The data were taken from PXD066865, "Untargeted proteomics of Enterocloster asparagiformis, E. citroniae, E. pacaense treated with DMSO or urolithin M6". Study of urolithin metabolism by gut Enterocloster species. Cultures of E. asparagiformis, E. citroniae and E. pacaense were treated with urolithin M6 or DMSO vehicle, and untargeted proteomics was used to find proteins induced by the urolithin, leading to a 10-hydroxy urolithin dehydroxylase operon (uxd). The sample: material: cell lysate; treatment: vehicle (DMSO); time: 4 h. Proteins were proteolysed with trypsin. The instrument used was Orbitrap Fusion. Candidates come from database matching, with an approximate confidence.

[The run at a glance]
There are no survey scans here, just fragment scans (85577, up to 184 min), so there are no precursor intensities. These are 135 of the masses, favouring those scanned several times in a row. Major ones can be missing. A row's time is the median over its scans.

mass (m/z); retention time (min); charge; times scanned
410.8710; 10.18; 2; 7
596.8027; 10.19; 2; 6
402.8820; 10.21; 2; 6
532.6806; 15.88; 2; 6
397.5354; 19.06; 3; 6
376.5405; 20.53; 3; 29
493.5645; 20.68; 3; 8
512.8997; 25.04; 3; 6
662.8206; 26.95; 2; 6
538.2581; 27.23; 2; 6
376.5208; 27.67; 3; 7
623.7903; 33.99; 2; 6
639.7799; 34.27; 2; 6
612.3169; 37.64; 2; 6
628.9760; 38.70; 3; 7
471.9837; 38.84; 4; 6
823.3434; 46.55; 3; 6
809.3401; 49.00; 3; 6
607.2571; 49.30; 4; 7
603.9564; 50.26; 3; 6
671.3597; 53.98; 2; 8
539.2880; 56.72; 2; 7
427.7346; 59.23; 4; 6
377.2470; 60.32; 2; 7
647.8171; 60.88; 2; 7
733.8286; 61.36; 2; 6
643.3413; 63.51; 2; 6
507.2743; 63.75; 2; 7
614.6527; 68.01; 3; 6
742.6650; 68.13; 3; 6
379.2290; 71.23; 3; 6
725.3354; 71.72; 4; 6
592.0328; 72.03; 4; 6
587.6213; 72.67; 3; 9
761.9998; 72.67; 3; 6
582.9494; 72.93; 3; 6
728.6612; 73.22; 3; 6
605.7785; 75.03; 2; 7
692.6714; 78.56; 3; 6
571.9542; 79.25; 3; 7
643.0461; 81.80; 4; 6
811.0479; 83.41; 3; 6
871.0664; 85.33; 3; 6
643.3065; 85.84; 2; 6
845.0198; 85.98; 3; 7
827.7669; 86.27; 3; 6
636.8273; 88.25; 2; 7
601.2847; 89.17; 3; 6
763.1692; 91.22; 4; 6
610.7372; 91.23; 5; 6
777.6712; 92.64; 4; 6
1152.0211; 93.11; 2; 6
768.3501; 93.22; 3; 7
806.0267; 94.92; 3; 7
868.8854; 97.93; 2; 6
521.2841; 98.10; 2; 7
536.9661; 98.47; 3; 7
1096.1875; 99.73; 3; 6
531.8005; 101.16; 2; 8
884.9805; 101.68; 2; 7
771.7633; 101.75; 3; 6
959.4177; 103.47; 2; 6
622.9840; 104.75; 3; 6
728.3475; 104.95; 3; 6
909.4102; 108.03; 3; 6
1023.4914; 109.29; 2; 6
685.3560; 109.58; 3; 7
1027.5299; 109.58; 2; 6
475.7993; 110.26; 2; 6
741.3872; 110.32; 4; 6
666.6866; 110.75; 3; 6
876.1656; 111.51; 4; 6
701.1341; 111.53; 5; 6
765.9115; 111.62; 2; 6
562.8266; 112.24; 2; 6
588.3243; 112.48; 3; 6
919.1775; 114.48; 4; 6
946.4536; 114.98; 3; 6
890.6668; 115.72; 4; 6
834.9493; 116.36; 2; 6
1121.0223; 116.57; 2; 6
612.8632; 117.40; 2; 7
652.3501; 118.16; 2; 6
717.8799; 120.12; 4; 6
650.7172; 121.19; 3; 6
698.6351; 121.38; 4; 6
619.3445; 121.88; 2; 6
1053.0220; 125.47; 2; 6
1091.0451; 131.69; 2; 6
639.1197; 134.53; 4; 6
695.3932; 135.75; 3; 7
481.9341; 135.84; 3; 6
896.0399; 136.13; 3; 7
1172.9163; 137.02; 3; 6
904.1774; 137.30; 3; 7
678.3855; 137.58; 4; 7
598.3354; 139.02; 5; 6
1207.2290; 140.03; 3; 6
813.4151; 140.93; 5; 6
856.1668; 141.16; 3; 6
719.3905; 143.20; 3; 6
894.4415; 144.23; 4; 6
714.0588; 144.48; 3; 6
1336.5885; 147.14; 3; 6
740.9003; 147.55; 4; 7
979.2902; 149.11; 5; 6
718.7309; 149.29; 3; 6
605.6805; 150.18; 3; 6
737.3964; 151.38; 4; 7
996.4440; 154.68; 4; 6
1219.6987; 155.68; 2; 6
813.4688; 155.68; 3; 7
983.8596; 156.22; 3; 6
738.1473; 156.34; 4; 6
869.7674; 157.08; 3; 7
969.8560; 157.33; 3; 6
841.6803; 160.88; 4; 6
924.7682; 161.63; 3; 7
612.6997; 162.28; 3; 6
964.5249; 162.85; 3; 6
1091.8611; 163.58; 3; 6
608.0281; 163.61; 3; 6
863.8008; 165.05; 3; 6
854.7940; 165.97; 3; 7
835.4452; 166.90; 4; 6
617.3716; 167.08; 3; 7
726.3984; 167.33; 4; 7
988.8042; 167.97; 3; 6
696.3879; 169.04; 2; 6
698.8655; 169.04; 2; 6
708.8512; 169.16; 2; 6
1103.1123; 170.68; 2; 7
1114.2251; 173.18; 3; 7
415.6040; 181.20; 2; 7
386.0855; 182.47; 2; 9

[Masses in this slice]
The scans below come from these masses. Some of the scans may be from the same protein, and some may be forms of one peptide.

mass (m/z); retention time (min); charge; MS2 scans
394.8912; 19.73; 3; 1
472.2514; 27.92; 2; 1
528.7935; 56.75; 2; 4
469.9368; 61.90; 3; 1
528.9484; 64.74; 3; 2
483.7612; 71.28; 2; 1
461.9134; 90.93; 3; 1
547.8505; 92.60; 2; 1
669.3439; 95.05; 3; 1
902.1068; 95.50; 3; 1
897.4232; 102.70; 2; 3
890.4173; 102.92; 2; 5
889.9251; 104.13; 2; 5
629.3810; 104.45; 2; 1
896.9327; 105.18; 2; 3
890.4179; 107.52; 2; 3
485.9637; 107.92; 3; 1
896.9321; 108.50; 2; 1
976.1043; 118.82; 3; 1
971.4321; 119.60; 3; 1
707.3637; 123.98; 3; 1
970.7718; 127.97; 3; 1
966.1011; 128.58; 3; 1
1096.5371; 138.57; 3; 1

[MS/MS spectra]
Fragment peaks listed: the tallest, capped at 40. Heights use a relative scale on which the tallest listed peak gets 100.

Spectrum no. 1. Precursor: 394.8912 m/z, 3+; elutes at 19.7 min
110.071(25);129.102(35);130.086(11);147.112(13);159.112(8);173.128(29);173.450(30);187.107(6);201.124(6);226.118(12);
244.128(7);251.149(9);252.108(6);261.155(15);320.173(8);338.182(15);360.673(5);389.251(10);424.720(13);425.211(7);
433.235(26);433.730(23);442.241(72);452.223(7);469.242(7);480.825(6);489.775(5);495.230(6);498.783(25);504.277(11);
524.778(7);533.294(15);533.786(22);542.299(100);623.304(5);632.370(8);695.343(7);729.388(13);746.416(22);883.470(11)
Best hit: VSIHNKDKNK (99%)
Source protein: ParB family chromosome partitioning protein (ABID13_005350, A0ABV2G5W5, Enterocloster citroniae)
Ion assignments: 110.071 (imm(H)); 129.102 (y1-H2O); 130.086 (y1-NH3); 147.112 (y1); 159.112 (a2); 173.128 (internal SI-CO); 187.107 (b2); 201.124 (internal SI); 244.128 (y2-NH3); 251.149 (internal IH); 252.108 (internal HN); 261.155 (y2); 320.173 (internal SIH-H2O); 338.182 (internal SIH); 389.251 (y3); 433.235 (y7-H2O++); 433.730 (y7-NH3++); 442.241 (y7++); 452.223 (internal SIHN); 489.775 (y8-H2O++); 495.230 (internal HNKD); 498.783 (y8++); 504.277 (y4); 533.294 (y9-H2O++); 533.786 (y9-NH3++); 542.299 (y9++); 632.370 (y5); 729.388 (y6-NH3); 746.416 (y6); 883.470 (y7)

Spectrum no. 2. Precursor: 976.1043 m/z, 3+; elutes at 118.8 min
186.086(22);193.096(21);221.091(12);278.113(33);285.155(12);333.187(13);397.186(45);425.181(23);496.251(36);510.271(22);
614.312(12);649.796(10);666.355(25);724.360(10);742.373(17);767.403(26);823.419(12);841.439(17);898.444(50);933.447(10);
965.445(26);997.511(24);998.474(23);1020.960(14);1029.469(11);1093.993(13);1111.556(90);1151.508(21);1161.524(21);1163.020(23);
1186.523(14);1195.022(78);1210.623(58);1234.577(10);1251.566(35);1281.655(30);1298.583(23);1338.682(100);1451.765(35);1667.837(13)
Best hit: GYGFISDEQGNDVFVHYSGLNM[Oxidation]EGFK (90%)
Source protein: Cold-shock protein (ABID13_000649, A0A3E2VJ18, Enterocloster citroniae)
Ion assignments: 193.096 (a2); 221.091 (b2); 278.113 (b3); 397.186 (a4); 425.181 (b4); 649.796 (y11++); 933.447 (y17-CH4SO++); 965.445 (y17++); 1020.960 (y18-NH3++); 1029.469 (y18++); 1093.993 (y19++); 1151.508 (y20++); 1161.524 (y10); 1163.020 (y21-CH4SO++); 1195.022 (y21++); 1234.577 (y11-CH4SO); 1251.566 (y22++); 1298.583 (y11)
Likely co-fragmented peptide: GQVSELGAVNVMTGIYTGR, 2+, precursor 976.50. Ions: 186.086 (b2); 285.155 (b3); 333.187 (y3); 496.251 (y4); 614.312 (b6); 666.355 (y6); 742.373 (b8); 767.403 (y7); 841.439 (b9); 898.444 (y8); 997.511 (y9); 1111.556 (y10); 1210.623 (y11); 1281.655 (y12); 1338.682 (y13); 1451.765 (y14); 1667.837 (y16)

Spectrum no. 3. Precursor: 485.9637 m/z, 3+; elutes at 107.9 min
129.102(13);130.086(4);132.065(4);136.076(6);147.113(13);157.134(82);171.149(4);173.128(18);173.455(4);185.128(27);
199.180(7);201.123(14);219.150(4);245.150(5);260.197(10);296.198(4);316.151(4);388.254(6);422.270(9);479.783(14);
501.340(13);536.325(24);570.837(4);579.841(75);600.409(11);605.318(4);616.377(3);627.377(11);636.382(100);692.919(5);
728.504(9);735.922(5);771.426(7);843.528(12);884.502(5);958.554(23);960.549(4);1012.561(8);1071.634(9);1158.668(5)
Best hit: ALLSLDDKVLQLK (99%)
Source protein: ParB family chromosome partitioning protein (ABID13_005350, A0ABV2G5W5, Enterocloster citroniae)
Ion assignments: 129.102 (y1-H2O); 130.086 (y1-NH3); 147.113 (y1); 157.134 (a2); 173.128 (internal LS-CO); 185.128 (b2); 201.123 (internal LS); 260.197 (y2); 316.151 (internal SLD); 388.254 (y3); 422.270 (y7++); 479.783 (y8++); 501.340 (y4); 536.325 (y9++); 570.837 (y10-H2O++); 579.841 (y10++); 600.409 (y5); 627.377 (y11-H2O++); 636.382 (y11++); 692.919 (y12++); 728.504 (y6); 843.528 (y7); 958.554 (y8); 1071.634 (y9); 1158.668 (y10)

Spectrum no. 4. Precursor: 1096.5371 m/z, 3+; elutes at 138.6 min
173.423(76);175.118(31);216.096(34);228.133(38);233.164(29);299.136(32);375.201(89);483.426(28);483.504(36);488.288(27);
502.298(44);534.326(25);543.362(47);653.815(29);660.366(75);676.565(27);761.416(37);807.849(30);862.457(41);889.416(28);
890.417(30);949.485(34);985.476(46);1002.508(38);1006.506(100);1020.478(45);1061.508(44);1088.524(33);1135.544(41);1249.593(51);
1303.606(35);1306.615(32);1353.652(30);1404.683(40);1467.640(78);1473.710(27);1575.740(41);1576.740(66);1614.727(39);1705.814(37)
Best hit: no peptide assigned

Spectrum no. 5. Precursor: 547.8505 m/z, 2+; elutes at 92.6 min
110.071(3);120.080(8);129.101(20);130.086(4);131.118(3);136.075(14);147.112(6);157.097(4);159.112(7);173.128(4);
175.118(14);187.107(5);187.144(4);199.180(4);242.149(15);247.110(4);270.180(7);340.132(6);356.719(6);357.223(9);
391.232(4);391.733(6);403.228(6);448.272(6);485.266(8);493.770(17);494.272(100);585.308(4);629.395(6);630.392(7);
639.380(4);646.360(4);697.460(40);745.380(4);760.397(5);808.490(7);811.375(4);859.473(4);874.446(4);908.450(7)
Best hit: GVLQPLLVQK (90%)
Source protein: ParB family chromosome partitioning protein (ABID13_005350, A0ABV2G5W5, Enterocloster citroniae)
Ion assignments: 129.101 (a2); 130.086 (y1-NH3); 147.112 (y1); 157.097 (b2); 270.180 (b3); 697.460 (y6); 808.490 (y7-NH3)

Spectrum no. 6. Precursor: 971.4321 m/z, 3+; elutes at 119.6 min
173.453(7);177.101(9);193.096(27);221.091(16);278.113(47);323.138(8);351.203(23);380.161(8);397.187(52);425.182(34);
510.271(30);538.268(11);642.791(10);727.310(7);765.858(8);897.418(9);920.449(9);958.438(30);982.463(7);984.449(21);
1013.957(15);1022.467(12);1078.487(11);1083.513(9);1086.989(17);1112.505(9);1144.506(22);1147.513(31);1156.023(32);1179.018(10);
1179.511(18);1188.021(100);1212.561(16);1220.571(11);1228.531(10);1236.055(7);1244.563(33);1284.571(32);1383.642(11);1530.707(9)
Best hit: GYGFISDEQGNDVFVHYSGLNM[Oxidation]DGFK (99%)
Source protein: a variant or close relative of Cold-shock protein (ABID13_000649, A0A3E2VJ18, Enterocloster citroniae)
Ion assignments: 193.096 (a2); 221.091 (b2); 278.113 (b3); 351.203 (y3); 397.187 (a4); 425.182 (b4); 510.271 (a5); 538.268 (b5); 642.791 (y11++); 727.310 (y6); 765.858 (y13++); 897.418 (y8); 920.449 (y9-CH4SO); 958.438 (y17++); 984.449 (y9); 1013.957 (y18-NH3++); 1022.467 (y18++); 1083.513 (y10-CH4SO); 1086.989 (y19++); 1112.505 (y20-CH4SO++); 1144.506 (y20++); 1147.513 (y10); 1156.023 (y21-CH4SO++); 1179.018 (y21-H2O++); 1179.511 (y21-NH3++); 1188.021 (y21++); 1212.561 (y22-CH4SO++); 1220.571 (y11-CH4SO); 1236.055 (y22-NH3++); 1244.563 (y22++); 1284.571 (y11); 1383.642 (y12); 1530.707 (y13)

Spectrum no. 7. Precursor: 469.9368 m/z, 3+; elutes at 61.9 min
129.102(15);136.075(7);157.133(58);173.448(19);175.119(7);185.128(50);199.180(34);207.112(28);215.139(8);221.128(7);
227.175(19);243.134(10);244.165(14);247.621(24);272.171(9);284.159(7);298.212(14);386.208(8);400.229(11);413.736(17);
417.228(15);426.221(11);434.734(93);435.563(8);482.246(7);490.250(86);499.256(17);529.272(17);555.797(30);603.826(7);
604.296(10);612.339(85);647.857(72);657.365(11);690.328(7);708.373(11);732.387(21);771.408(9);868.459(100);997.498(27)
Best hit: LALIEPNKEQPR (99%)
Source protein: ParB family chromosome partitioning protein (ABID13_005350, A0ABV2G5W5, Enterocloster citroniae)
Ion assignments: 157.133 (a2); 175.119 (y1); 185.128 (b2); 199.180 (internal LI-CO); 215.139 (internal IE-CO); 227.175 (internal LI); 243.134 (internal IE); 272.171 (y2); 298.212 (b3); 386.208 (y6++); 400.229 (y3); 426.221 (y7-NH3++); 434.734 (y7++); 490.250 (y8-H2O++); 499.256 (y8++); 529.272 (y4); 555.797 (y9++); 603.826 (y10-NH3++); 612.339 (y10++); 647.857 (y11++); 657.365 (y5); 771.408 (y6); 868.459 (y7); 997.498 (y8)

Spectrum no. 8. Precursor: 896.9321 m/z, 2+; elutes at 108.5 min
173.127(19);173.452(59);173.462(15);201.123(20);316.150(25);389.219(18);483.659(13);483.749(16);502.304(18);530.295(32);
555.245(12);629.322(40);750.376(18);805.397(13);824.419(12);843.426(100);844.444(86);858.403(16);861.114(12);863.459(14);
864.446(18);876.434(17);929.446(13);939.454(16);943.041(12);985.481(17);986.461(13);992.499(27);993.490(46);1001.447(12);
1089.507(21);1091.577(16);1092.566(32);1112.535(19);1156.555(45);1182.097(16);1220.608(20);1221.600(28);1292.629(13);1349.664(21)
Best hit: SLDEGAEVEFEVVNGAK (90%)
Source protein: a variant or close relative of Cold-shock protein (ABID13_000649, A0A3E2VJ18, Enterocloster citroniae)
Ion assignments: 173.127 (a2); 201.123 (b2); 316.150 (b3); 389.219 (y4); 555.245 (b6-H2O); 863.459 (y8); 992.499 (y9); 1091.577 (y10); 1220.608 (y11)

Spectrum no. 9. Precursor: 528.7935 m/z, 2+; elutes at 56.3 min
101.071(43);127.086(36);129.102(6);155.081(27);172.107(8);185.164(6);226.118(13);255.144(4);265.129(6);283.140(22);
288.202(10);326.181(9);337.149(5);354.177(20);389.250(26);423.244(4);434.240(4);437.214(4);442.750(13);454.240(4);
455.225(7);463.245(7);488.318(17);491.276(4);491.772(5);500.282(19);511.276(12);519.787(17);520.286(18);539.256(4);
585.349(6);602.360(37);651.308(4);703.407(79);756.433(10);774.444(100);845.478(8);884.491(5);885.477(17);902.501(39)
Best hit: GPQATNVTRI (50%) / GPQATNVTRL (50%)
These differ only by I and L, which have the same mass.
Source protein: Cold-shock protein (ABID13_000649, A0A3E2VJ18, Enterocloster citroniae)
Ion assignments for the first candidate: 101.071 (imm(Q)); 127.086 (a2); 155.081 (b2); 226.118 (internal PQ); 255.144 (a3); 265.129 (b3-H2O); 283.140 (b3); 288.202 (y2); 326.181 (a4); 337.149 (b4-NH3); 354.177 (b4); 389.250 (y3); 437.214 (b5-H2O); 442.750 (y8-H2O++); 454.240 (b9-H2O++); 455.225 (b5); 463.245 (b9++); 488.318 (y4); 491.276 (y9-H2O++); 491.772 (y9-NH3++); 500.282 (y9++); 519.787 (p-H2O++); 520.286 (p-H2O++ isotope); 602.360 (y5); 651.308 (b7-NH3); 703.407 (y6); 756.433 (y7-H2O); 774.444 (y7); 884.491 (y8-H2O); 885.477 (y8-NH3); 902.501 (y8)

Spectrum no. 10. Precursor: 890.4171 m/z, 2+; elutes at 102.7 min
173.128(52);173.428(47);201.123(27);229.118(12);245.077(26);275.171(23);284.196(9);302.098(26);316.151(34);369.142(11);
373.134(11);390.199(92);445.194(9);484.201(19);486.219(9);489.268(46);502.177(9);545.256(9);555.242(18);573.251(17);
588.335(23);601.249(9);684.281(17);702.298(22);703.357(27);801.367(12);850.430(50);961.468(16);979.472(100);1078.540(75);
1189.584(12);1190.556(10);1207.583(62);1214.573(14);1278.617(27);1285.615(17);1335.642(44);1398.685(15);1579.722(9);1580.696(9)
Best hit: SLDEGAEVEFDVVN[Deamidated]GAK (99%)
Source protein: Cold-shock protein (ABID13_000649, A0A3E2VJ18, Enterocloster citroniae)
Ion assignments: 173.128 (a2); 201.123 (b2); 229.118 (internal LD); 245.077 (internal DE); 275.171 (y3); 302.098 (internal DEG); 316.151 (b3); 373.134 (internal DEGA); 390.199 (y4); 445.194 (b4); 484.201 (b5-H2O); 489.268 (y5); 545.256 (a6); 555.242 (b6-H2O); 573.251 (b6); 588.335 (y6); 684.281 (b7-H2O); 702.298 (b7); 703.357 (y7); 801.367 (b8); 850.430 (y8); 961.468 (y9-H2O); 979.472 (y9); 1078.540 (y10); 1189.584 (y11-H2O); 1190.556 (y11-NH3); 1207.583 (y11); 1278.617 (y12); 1335.642 (y13); 1579.722 (y15)

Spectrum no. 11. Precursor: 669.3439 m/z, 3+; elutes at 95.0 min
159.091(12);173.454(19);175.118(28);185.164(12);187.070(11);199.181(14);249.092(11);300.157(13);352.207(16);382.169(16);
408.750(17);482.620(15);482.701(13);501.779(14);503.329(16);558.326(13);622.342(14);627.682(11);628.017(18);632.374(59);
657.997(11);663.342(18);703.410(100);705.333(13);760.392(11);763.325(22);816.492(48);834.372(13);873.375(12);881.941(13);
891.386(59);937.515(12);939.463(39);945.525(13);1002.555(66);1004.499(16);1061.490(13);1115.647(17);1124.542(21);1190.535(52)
Best hit: KDFNEEQLGELAESIKR (99%)
Source protein: a variant or close relative of ParB family chromosome partitioning protein (ABID13_005350, A0ABV2G5W5, Enterocloster citroniae)
Ion assignments: 175.118 (y1); 187.070 (internal GE); 300.157 (internal LGE); 352.207 (y6++); 382.169 (b6++); 408.750 (y7++); 501.779 (y9++); 503.329 (y4); 558.326 (y10++); 622.342 (y11++); 632.374 (y5); 663.342 (p-H2O+++); 703.410 (y6); 763.325 (b6); 816.492 (y7); 873.375 (b7-H2O); 881.941 (y15++); 891.386 (b7); 939.463 (y16++); 945.525 (y8); 1002.555 (y9); 1061.490 (b9); 1115.647 (y10); 1190.535 (b10)

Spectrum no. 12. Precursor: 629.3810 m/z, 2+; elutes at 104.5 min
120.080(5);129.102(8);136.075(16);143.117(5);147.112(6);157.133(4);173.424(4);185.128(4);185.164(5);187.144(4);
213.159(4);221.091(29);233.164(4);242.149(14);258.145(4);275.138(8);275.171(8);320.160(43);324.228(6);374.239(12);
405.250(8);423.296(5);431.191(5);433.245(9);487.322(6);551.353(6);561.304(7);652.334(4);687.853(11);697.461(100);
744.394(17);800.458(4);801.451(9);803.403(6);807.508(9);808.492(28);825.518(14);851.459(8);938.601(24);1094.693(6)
Compared with scan 5, this peptide measures about 163.06 Da heavier. Recurring here: scan 5's y1 and y6. Shifted by that mass: scan 5's b2 to 320.160 (b3 here), b3 to 433.245 (b4 here).
Best hit: YGVLQPLLVQK (99%)
Source protein: ParB family chromosome partitioning protein (ABID13_005350, A0ABV2G5W5, Enterocloster citroniae)
Ion assignments: 129.102 (y1-H2O); 136.075 (imm(Y)); 147.112 (y1); 185.164 (internal VL-CO); 213.159 (internal VL); 221.091 (b2); 242.149 (internal LQ); 258.145 (y2-NH3); 275.171 (y2); 320.160 (b3); 324.228 (internal PLL); 374.239 (y3); 405.250 (a4); 423.296 (internal PLLV); 433.245 (b4); 487.322 (y4); 551.353 (internal PLLVQ); 561.304 (b5); 697.461 (y6); 808.492 (y7-NH3); 825.518 (y7); 938.601 (y8); 1094.693 (y10)

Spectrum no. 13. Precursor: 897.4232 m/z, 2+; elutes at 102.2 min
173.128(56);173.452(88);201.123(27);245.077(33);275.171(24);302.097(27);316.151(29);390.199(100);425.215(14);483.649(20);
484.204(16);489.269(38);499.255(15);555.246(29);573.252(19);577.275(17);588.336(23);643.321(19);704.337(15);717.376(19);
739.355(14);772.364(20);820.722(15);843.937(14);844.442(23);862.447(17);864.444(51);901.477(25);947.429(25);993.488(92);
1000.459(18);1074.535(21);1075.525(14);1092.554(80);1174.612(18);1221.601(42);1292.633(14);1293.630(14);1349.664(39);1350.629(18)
Compared with scan 8, this peptide measures about 0.98 Da heavier. The peaks in common include that scan's b2 and b3. Moved by the same mass: scan 8's y4 to 390.199, y8 to 864.444, y9 to 993.488, y10 to 1092.554, y11 to 1221.601.
Best hit: SLDEGAEVEFEVVN[Deamidated]GAK (99%)
Source protein: a variant or close relative of Cold-shock protein (ABID13_000649, A0A3E2VJ18, Enterocloster citroniae)
Ion assignments: 173.128 (a2); 201.123 (b2); 245.077 (internal DE); 275.171 (y3); 302.097 (internal DEG); 316.151 (b3); 390.199 (y4); 484.204 (b5-H2O); 489.269 (y5); 555.246 (b6-H2O); 573.252 (b6); 588.336 (y6); 717.376 (y7); 864.444 (y8); 993.488 (y9); 1074.535 (y10-H2O); 1075.525 (y10-NH3); 1092.554 (y10); 1221.601 (y11); 1292.633 (y12); 1293.630 (y12 isotope); 1349.664 (y13)

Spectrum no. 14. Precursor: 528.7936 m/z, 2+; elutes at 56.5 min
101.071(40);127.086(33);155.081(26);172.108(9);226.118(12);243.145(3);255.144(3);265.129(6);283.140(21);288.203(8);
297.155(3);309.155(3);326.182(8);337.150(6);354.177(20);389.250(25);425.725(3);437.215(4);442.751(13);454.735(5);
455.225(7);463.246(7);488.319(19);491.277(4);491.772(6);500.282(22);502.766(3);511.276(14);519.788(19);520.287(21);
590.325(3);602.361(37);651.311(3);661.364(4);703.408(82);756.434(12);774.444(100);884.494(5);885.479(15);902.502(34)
Best hit: GPQATNVTRI (50%) / GPQATNVTRL (50%)
These differ only by I and L, which have the same mass.
Source protein: Cold-shock protein (ABID13_000649, A0A3E2VJ18, Enterocloster citroniae)
Ion assignments for the first candidate: 101.071 (imm(Q)); 127.086 (a2); 155.081 (b2); 226.118 (internal PQ); 255.144 (a3); 265.129 (b3-H2O); 283.140 (b3); 288.203 (y2); 297.155 (internal PQA); 326.182 (a4); 337.150 (b4-NH3); 354.177 (b4); 389.250 (y3); 437.215 (b5-H2O); 442.751 (y8-H2O++); 454.735 (b9-NH3++); 455.225 (b5); 463.246 (b9++); 488.319 (y4); 491.277 (y9-H2O++); 491.772 (y9-NH3++); 500.282 (y9++); 519.788 (p-H2O++); 520.287 (p-H2O++ isotope); 602.361 (y5); 651.311 (b7-NH3); 703.408 (y6); 756.434 (y7-H2O); 774.444 (y7); 884.494 (y8-H2O); 885.479 (y8-NH3); 902.502 (y8)

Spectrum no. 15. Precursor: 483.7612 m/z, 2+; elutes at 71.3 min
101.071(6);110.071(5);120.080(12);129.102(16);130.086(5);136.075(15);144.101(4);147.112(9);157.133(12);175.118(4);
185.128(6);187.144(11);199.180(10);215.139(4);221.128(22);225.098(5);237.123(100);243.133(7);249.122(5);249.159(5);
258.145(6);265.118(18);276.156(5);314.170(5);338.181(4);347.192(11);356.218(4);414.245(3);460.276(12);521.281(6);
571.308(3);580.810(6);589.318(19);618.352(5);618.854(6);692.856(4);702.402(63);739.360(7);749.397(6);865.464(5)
Best hit: TYLEIAEK (99%)
Source protein: YerC/YecD family TrpR-related protein (WMQ36_16510, A0ABV1D847, Enterocloster hominis)
Ion assignments: 129.102 (y1-H2O); 130.086 (y1-NH3); 136.075 (imm(Y)); 147.112 (y1); 157.133 (internal IA-CO); 185.128 (internal IA); 215.139 (internal LE-CO); 237.123 (a2); 243.133 (internal LE); 258.145 (y2-H2O); 265.118 (b2); 276.156 (y2); 314.170 (internal EIA); 347.192 (y3); 356.218 (internal LEI); 460.276 (y4); 571.308 (y5-H2O); 589.318 (y5); 702.402 (y6); 865.464 (y7)

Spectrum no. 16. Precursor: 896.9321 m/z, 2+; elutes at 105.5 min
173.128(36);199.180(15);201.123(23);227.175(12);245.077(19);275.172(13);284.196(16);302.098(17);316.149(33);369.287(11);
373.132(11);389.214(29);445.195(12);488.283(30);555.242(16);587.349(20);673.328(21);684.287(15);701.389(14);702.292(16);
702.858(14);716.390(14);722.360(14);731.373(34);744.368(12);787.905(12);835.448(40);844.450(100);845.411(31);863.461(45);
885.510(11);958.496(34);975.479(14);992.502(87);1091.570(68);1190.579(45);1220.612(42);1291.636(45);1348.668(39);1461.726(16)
The same precursor as scan 8, but 3 min earlier. Shared peaks include that scan's b2, b3, y4, y8, y9, y10 and y11.
Best hit: SLDEGAEVEFEVVNGAK (99%)
Source protein: a variant or close relative of Cold-shock protein (ABID13_000649, A0A3E2VJ18, Enterocloster citroniae)
Ion assignments: 173.128 (a2); 201.123 (b2); 245.077 (internal DE); 275.172 (y3); 302.098 (internal DEG); 316.149 (b3); 373.132 (internal DEGA); 389.214 (y4); 445.195 (b4); 488.283 (y5); 555.242 (b6-H2O); 587.349 (y6); 684.287 (b7-H2O); 702.292 (b7); 716.390 (y7); 863.461 (y8); 975.479 (y9-NH3); 992.502 (y9); 1091.570 (y10); 1220.612 (y11); 1348.668 (y13)

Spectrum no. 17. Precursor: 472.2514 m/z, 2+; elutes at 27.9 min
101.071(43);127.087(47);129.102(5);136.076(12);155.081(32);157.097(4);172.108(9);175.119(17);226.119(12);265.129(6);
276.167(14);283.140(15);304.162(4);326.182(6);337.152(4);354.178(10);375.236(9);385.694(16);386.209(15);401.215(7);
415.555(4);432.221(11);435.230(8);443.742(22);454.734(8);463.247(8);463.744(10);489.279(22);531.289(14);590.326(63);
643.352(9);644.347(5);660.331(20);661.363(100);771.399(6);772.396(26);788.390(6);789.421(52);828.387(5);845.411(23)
Best hit: GPQATNVTR (99%)
Source protein: Cold-shock protein (ABID13_000649, A0A3E2VJ18, Enterocloster citroniae)
Ion assignments: 101.071 (imm(Q)); 127.087 (a2); 155.081 (b2); 175.119 (y1); 226.119 (internal PQ); 265.129 (b3-H2O); 276.167 (y2); 283.140 (b3); 326.182 (a4); 337.152 (b4-NH3); 354.178 (b4); 375.236 (y3); 386.209 (y7-H2O++); 435.230 (y8-NH3++); 443.742 (y8++); 463.247 (p-H2O++); 463.744 (p-NH3++); 489.279 (y4); 590.326 (y5); 643.352 (y6-H2O); 661.363 (y6); 772.396 (y7-NH3); 789.421 (y7)
Likely co-fragmented peptide: VGQEVQER, 2+, precursor 472.74. Ions: 157.097 (b2); 304.162 (y2); 432.221 (y3); 531.289 (y4); 660.331 (y5); 788.390 (y6); 845.411 (y7)

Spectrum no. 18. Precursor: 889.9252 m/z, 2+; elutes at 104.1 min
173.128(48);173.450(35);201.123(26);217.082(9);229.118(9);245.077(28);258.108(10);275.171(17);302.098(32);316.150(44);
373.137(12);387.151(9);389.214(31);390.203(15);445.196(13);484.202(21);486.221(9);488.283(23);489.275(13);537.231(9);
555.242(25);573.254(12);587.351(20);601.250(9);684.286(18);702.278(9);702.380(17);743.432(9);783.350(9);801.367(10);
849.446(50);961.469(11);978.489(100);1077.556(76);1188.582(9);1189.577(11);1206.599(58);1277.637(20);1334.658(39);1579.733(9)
Compared with scan 10, the neutral mass is about 0.98 Da lighter. Recurring here: that scan's b2, b3, b4, b6, b8 and y3. Shifted by that mass: that scan's y4 to 389.214, y5 to 488.283, y6 to 587.351, y7 to 702.380, y8 to 849.446.
Best hit: SLDEGAEVEFDVVNGAK (99%)
Source protein: Cold-shock protein (ABID13_000649, A0A3E2VJ18, Enterocloster citroniae)
Ion assignments: 173.128 (a2); 201.123 (b2); 217.082 (internal DE-CO); 229.118 (internal LD); 245.077 (internal DE); 258.108 (internal EGA); 275.171 (y3); 302.098 (internal DEG); 316.150 (b3); 373.137 (internal DEGA); 387.151 (internal EGAE); 389.214 (y4); 445.196 (b4); 484.202 (b5-H2O); 488.283 (y5); 555.242 (b6-H2O); 573.254 (b6); 587.351 (y6); 684.286 (b7-H2O); 702.380 (y7); 783.350 (b8-H2O); 801.367 (b8); 849.446 (y8); 961.469 (y9-NH3); 978.489 (y9); 1077.556 (y10); 1188.582 (y11-H2O); 1189.577 (y11-NH3); 1206.599 (y11); 1277.637 (y12); 1334.658 (y13)

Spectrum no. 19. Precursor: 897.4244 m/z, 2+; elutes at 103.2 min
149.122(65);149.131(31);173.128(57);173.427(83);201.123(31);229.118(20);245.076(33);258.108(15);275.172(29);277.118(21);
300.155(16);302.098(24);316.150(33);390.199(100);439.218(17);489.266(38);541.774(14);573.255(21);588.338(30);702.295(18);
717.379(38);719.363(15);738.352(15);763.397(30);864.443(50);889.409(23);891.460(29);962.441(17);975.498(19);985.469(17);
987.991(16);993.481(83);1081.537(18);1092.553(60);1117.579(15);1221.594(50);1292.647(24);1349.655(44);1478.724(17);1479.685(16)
Same precursor as scan 13. Shared peaks include scan 13's y6, y7, y8, y9, y10, y11, y12 and y13.
Best hit: SLDEGAEVEFEVVN[Deamidated]GAK (99%)
Source protein: a variant or close relative of Cold-shock protein (ABID13_000649, A0A3E2VJ18, Enterocloster citroniae)
Ion assignments: 173.128 (a2); 201.123 (b2); 229.118 (internal LD); 245.076 (internal DE); 258.108 (internal EGA); 275.172 (y3); 277.118 (internal EF); 300.155 (internal AEV); 302.098 (internal DEG); 316.150 (b3); 390.199 (y4); 489.266 (y5); 573.255 (b6); 588.338 (y6); 702.295 (b7); 717.379 (y7); 864.443 (y8); 993.481 (y9); 1092.553 (y10); 1221.594 (y11); 1292.647 (y12); 1349.655 (y13); 1478.724 (y14)

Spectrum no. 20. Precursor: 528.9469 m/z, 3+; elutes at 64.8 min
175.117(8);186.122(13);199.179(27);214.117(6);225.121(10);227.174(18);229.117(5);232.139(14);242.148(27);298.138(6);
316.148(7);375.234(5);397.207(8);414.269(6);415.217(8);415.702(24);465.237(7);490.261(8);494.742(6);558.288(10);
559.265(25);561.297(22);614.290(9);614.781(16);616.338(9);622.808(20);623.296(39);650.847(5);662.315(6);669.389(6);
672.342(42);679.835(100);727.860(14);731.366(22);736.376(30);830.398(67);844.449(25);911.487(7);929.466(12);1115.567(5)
Best hit: LQVESVVPEKEDGR (99%)
Source protein: YerC/YecD family TrpR-related protein (WMQ36_16510, A0ABV1D847, Enterocloster hominis)
Ion assignments: 175.117 (y1); 225.121 (b2-NH3); 229.117 (internal VE); 232.139 (y2); 242.148 (b2); 298.138 (internal VES-H2O); 316.148 (internal VES); 415.217 (internal VESV); 415.702 (y7++); 465.237 (y8++); 558.288 (y10++); 614.290 (y11-NH3++); 622.808 (y11++); 672.342 (y12++); 727.860 (y13-NH3++); 736.376 (y13++); 830.398 (y7); 929.466 (y8); 1115.567 (y10)

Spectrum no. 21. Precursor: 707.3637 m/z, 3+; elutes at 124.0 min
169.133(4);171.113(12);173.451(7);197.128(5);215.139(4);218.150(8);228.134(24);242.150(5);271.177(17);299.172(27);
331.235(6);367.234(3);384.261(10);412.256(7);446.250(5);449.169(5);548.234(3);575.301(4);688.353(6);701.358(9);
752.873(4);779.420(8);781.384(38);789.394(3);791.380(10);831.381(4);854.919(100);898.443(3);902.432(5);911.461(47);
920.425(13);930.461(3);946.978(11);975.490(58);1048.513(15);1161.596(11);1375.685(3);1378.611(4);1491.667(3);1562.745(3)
Best hit: GLGAIFGEDVIKESEEDIAK (99%)
Source protein: ParB family chromosome partitioning protein (ABID13_005350, A0ABV2G5W5, Enterocloster citroniae)
Ion assignments: 171.113 (b2); 218.150 (y2); 228.134 (b3); 242.150 (internal LGA); 271.177 (a4); 299.172 (b4); 331.235 (y3); 384.261 (a5); 412.256 (b5); 449.169 (internal FGED); 575.301 (y5); 688.353 (y12++); 701.358 (p-H2O+++); 752.873 (y13++); 781.384 (y14++); 791.380 (y7); 854.919 (y15++); 911.461 (y16++); 920.425 (y8); 946.978 (y17++); 975.490 (y18++); 1048.513 (y9); 1161.596 (y10); 1375.685 (y12)

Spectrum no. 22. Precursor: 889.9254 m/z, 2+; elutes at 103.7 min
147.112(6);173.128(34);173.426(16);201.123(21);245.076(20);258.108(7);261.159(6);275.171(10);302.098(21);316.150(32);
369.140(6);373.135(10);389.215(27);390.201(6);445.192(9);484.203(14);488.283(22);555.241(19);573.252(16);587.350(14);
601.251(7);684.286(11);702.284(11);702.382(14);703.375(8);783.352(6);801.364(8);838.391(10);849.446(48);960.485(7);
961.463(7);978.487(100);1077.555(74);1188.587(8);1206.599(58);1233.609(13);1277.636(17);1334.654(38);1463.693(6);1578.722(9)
Same precursor as scan 18 and at about the same time. Recurring here: that scan's y6, y7, y8, y9, y10, y11, y12 and y13.
Best hit: SLDEGAEVEFDVVNGAK (99%)
Source protein: Cold-shock protein (ABID13_000649, A0A3E2VJ18, Enterocloster citroniae)
Ion assignments: 147.112 (y1); 173.128 (a2); 201.123 (b2); 245.076 (internal DE); 258.108 (internal EGA); 275.171 (y3); 302.098 (internal DEG); 316.150 (b3); 373.135 (internal DEGA); 389.215 (y4); 445.192 (b4); 484.203 (b5-H2O); 488.283 (y5); 555.241 (b6-H2O); 573.252 (b6); 587.350 (y6); 684.286 (b7-H2O); 702.382 (y7); 783.352 (b8-H2O); 801.364 (b8); 849.446 (y8); 960.485 (y9-H2O); 961.463 (y9-NH3); 978.487 (y9); 1077.555 (y10); 1188.587 (y11-H2O); 1206.599 (y11); 1277.636 (y12); 1334.654 (y13); 1463.693 (y14); 1578.722 (y15)

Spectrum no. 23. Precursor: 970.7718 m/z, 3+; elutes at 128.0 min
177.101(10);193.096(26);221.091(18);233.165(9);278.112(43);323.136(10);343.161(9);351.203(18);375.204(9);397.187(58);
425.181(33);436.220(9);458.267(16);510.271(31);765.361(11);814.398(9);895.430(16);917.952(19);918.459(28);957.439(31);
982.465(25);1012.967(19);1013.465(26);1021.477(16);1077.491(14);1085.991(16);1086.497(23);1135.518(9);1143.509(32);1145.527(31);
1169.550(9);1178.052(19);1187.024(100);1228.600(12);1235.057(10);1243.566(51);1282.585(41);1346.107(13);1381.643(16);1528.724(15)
Against scan 2, the neutral mass is about 16.00 Da lighter. The peaks in common include that scan's b2, b3 and b4. Shifted by that mass, divided by the ion's charge: that scan's y10 to 1145.527, y11 to 1282.585, y17++ to 957.439, y18++ to 1021.477, y19++ to 1085.991.
Best hit: GYGFISDEQGNDVFVHYSGLNMEGFK (99%)
Source protein: Cold-shock protein (ABID13_000649, A0A3E2VJ18, Enterocloster citroniae)
Ion assignments: 193.096 (a2); 221.091 (b2); 278.112 (b3); 351.203 (y3); 397.187 (a4); 425.181 (b4); 814.398 (y14++); 895.430 (y8); 957.439 (y17++); 982.465 (y9); 1012.967 (y18-NH3++); 1013.465 (y18-NH3++ isotope); 1021.477 (y18++); 1077.491 (y19-NH3++); 1085.991 (y19++); 1086.497 (y19++ isotope); 1143.509 (y20++); 1145.527 (y10); 1187.024 (y21++); 1235.057 (y22-NH3++); 1243.566 (y22++); 1282.585 (y11); 1381.643 (y12); 1528.724 (y13)

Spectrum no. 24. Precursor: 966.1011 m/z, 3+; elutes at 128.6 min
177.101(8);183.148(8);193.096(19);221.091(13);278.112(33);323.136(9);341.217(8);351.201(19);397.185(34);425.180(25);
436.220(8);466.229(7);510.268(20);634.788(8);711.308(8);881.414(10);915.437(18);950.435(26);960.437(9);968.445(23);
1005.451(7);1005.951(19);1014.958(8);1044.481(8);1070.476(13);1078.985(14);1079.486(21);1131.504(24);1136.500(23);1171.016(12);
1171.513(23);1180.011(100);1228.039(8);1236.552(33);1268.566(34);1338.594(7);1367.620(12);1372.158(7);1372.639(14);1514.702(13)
Compared with scan 6, this peptide measures about 15.99 Da lighter. Shared peaks include scan 6's b2, b3, b4 and y3. Shifted by that mass: that scan's y6 to 711.308, y8 to 881.414, y9 to 968.445, y10 to 1131.504, y11 to 1268.566.
Best hit: GYGFISDEQGNDVFVHYSGLNMDGFK (99%)
Source protein: a variant or close relative of Cold-shock protein (ABID13_000649, A0A3E2VJ18, Enterocloster citroniae)
Ion assignments: 193.096 (a2); 221.091 (b2); 278.112 (b3); 351.201 (y3); 397.185 (a4); 425.180 (b4); 466.229 (y4); 634.788 (y11++); 711.308 (y6); 881.414 (y8); 950.435 (y17++); 968.445 (y9); 1005.451 (y18-H2O++); 1005.951 (y18-NH3++); 1070.476 (y19-NH3++); 1078.985 (y19++); 1079.486 (y19++ isotope); 1131.504 (y10); 1136.500 (y20++); 1171.016 (y21-H2O++); 1171.513 (y21-H2O++ isotope); 1180.011 (y21++); 1228.039 (y22-NH3++); 1236.552 (y22++); 1268.566 (y11); 1338.594 (y24++); 1514.702 (y13)

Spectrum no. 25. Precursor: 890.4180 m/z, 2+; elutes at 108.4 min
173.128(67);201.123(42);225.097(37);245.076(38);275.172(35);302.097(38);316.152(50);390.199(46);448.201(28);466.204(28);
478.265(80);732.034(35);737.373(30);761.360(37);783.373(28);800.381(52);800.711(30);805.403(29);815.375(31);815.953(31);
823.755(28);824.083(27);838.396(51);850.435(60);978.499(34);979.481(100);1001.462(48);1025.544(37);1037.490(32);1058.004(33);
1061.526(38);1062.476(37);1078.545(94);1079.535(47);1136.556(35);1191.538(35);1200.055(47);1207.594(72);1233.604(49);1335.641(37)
Same precursor as scan 10, but 6 min later. Recurring here: scan 10's b3, y3, y4, y8, y9, y10, y11 and y13.
Best hit: SLDEGAEVEFDVVN[Deamidated]GAK (99%)
Source protein: Cold-shock protein (ABID13_000649, A0A3E2VJ18, Enterocloster citroniae)
Ion assignments: 173.128 (a2); 201.123 (b2); 275.172 (y3); 302.097 (internal DEG); 316.152 (b3); 390.199 (y4); 838.396 (y16-NH3++); 850.435 (y8); 979.481 (y9); 1061.526 (y10-NH3); 1078.545 (y10); 1207.594 (y11); 1335.641 (y13)

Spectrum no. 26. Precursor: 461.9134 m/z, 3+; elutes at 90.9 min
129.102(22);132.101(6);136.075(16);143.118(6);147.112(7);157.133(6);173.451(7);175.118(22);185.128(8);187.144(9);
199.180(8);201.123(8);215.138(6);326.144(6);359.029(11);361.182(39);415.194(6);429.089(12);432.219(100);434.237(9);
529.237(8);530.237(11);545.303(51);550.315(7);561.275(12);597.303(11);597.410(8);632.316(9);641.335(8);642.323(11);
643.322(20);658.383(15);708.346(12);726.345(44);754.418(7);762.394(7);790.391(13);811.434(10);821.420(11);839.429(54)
Best hit: KGTFYEIIAGER (99%)
Source protein: ParB family chromosome partitioning protein (ABID13_005350, A0ABV2G5W5, Enterocloster citroniae)
Ion assignments: 136.075 (imm(Y)); 157.133 (internal IA-CO); 175.118 (y1); 185.128 (internal IA); 361.182 (y3); 415.194 (y4-NH3); 432.219 (y4); 434.237 (b4); 545.303 (y5); 597.303 (b5); 658.383 (y6); 726.345 (b6); 811.434 (a7); 821.420 (b7-H2O); 839.429 (b7)

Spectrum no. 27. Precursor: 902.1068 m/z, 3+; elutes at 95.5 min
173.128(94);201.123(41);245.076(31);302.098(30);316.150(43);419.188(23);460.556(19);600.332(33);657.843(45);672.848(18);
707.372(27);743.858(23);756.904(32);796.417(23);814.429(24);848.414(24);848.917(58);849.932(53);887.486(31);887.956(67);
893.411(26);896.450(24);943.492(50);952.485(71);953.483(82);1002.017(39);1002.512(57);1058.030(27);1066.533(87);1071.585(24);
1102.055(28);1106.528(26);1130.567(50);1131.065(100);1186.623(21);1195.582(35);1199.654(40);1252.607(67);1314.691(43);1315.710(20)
Relative to scan 25, this peptide measures about 924.48 Da heavier. The peaks in common include scan 25's b2 and b3. Shifted by that mass: scan 25's y3 to 1199.654 (y12 here), y4 to 1314.691 (y13 here).
Best hit: SLDEGAEVEFDVVN[Deamidated]GAKGPQATNVTR (99%)
Source protein: Cold-shock protein (ABID13_000649, A0A3E2VJ18, Enterocloster citroniae)
Ion assignments: 173.128 (a2); 201.123 (b2); 245.076 (internal DE); 302.098 (internal DEG); 316.150 (b3); 600.332 (y12++); 657.843 (y13++); 707.372 (y14++); 756.904 (y15++); 814.429 (y16++); 887.956 (y17++); 943.492 (y9); 952.485 (y18++); 1002.017 (y19++); 1002.512 (y19++ isotope); 1058.030 (y20-NH3++); 1066.533 (y20++); 1071.585 (y10); 1102.055 (y21++); 1130.567 (y22++); 1131.065 (y22++ isotope); 1199.654 (y12); 1252.607 (y24++); 1314.691 (y13)

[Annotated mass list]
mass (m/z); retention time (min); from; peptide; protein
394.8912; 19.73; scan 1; VSIHNKDKNK; ParB family chromosome partitioning protein (A0ABV2G5W5)
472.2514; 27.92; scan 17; GPQATNVTR; Cold-shock protein (A0A3E2VJ18)
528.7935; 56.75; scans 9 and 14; GPQATNVTRI (I or L uncertain); Cold-shock protein (A0A3E2VJ18)
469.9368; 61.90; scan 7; LALIEPNKEQPR; ParB family chromosome partitioning protein (A0ABV2G5W5)
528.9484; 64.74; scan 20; LQVESVVPEKEDGR; YerC/YecD family TrpR-related protein (A0ABV1D847)
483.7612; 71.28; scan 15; TYLEIAEK; YerC/YecD family TrpR-related protein (A0ABV1D847)
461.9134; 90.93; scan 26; KGTFYEIIAGER; ParB family chromosome partitioning protein (A0ABV2G5W5)
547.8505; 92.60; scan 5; GVLQPLLVQK; ParB family chromosome partitioning protein (A0ABV2G5W5)
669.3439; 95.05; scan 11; KDFNEEQLGELAESIKR; a variant or close relative of ParB family chromosome partitioning protein (A0ABV2G5W5)
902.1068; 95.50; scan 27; SLDEGAEVEFDVVN[Deamidated]GAKGPQATNVTR; Cold-shock protein (A0A3E2VJ18)
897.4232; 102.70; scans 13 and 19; SLDEGAEVEFEVVN[Deamidated]GAK; a variant or close relative of Cold-shock protein (A0A3E2VJ18)
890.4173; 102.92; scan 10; SLDEGAEVEFDVVN[Deamidated]GAK; Cold-shock protein (A0A3E2VJ18)
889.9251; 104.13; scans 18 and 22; SLDEGAEVEFDVVNGAK; Cold-shock protein (A0A3E2VJ18)
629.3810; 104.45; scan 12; YGVLQPLLVQK; ParB family chromosome partitioning protein (A0ABV2G5W5)
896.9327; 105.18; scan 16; SLDEGAEVEFEVVNGAK; a variant or close relative of Cold-shock protein (A0A3E2VJ18)
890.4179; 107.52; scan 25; SLDEGAEVEFDVVN[Deamidated]GAK; Cold-shock protein (A0A3E2VJ18)
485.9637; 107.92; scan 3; ALLSLDDKVLQLK; ParB family chromosome partitioning protein (A0ABV2G5W5)
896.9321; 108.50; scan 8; SLDEGAEVEFEVVNGAK; a variant or close relative of Cold-shock protein (A0A3E2VJ18)
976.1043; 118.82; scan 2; GYGFISDEQGNDVFVHYSGLNM[Oxidation]EGFK; Cold-shock protein (A0A3E2VJ18)
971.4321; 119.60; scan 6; GYGFISDEQGNDVFVHYSGLNM[Oxidation]DGFK; a variant or close relative of Cold-shock protein (A0A3E2VJ18)
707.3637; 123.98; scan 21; GLGAIFGEDVIKESEEDIAK; ParB family chromosome partitioning protein (A0ABV2G5W5)
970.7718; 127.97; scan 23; GYGFISDEQGNDVFVHYSGLNMEGFK; Cold-shock protein (A0A3E2VJ18)
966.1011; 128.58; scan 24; GYGFISDEQGNDVFVHYSGLNMDGFK; a variant or close relative of Cold-shock protein (A0A3E2VJ18)
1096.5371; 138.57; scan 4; no label; -

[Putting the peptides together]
- Scans 1, 3, 5, 7, 11, 12, 21 and 26: 8 peptides of ParB family chromosome partitioning protein (ABID13_005350, A0ABV2G5W5, Enterocloster citroniae) or of its close relatives.
- Scans 2, 6, 8, 9, 10, 13, 14, 16, 17, 18, 19, 22, 23, 24, 25 and 27: 7 peptides of Cold-shock protein (ABID13_000649, A0A3E2VJ18, Enterocloster citroniae) or of its close relatives.
- Scans 15 and 20: 2 peptides of YerC/YecD family TrpR-related protein (WMQ36_16510, A0ABV1D847, Enterocloster hominis). These scans cover residues 57-64 and 93-106 of its 106 residues.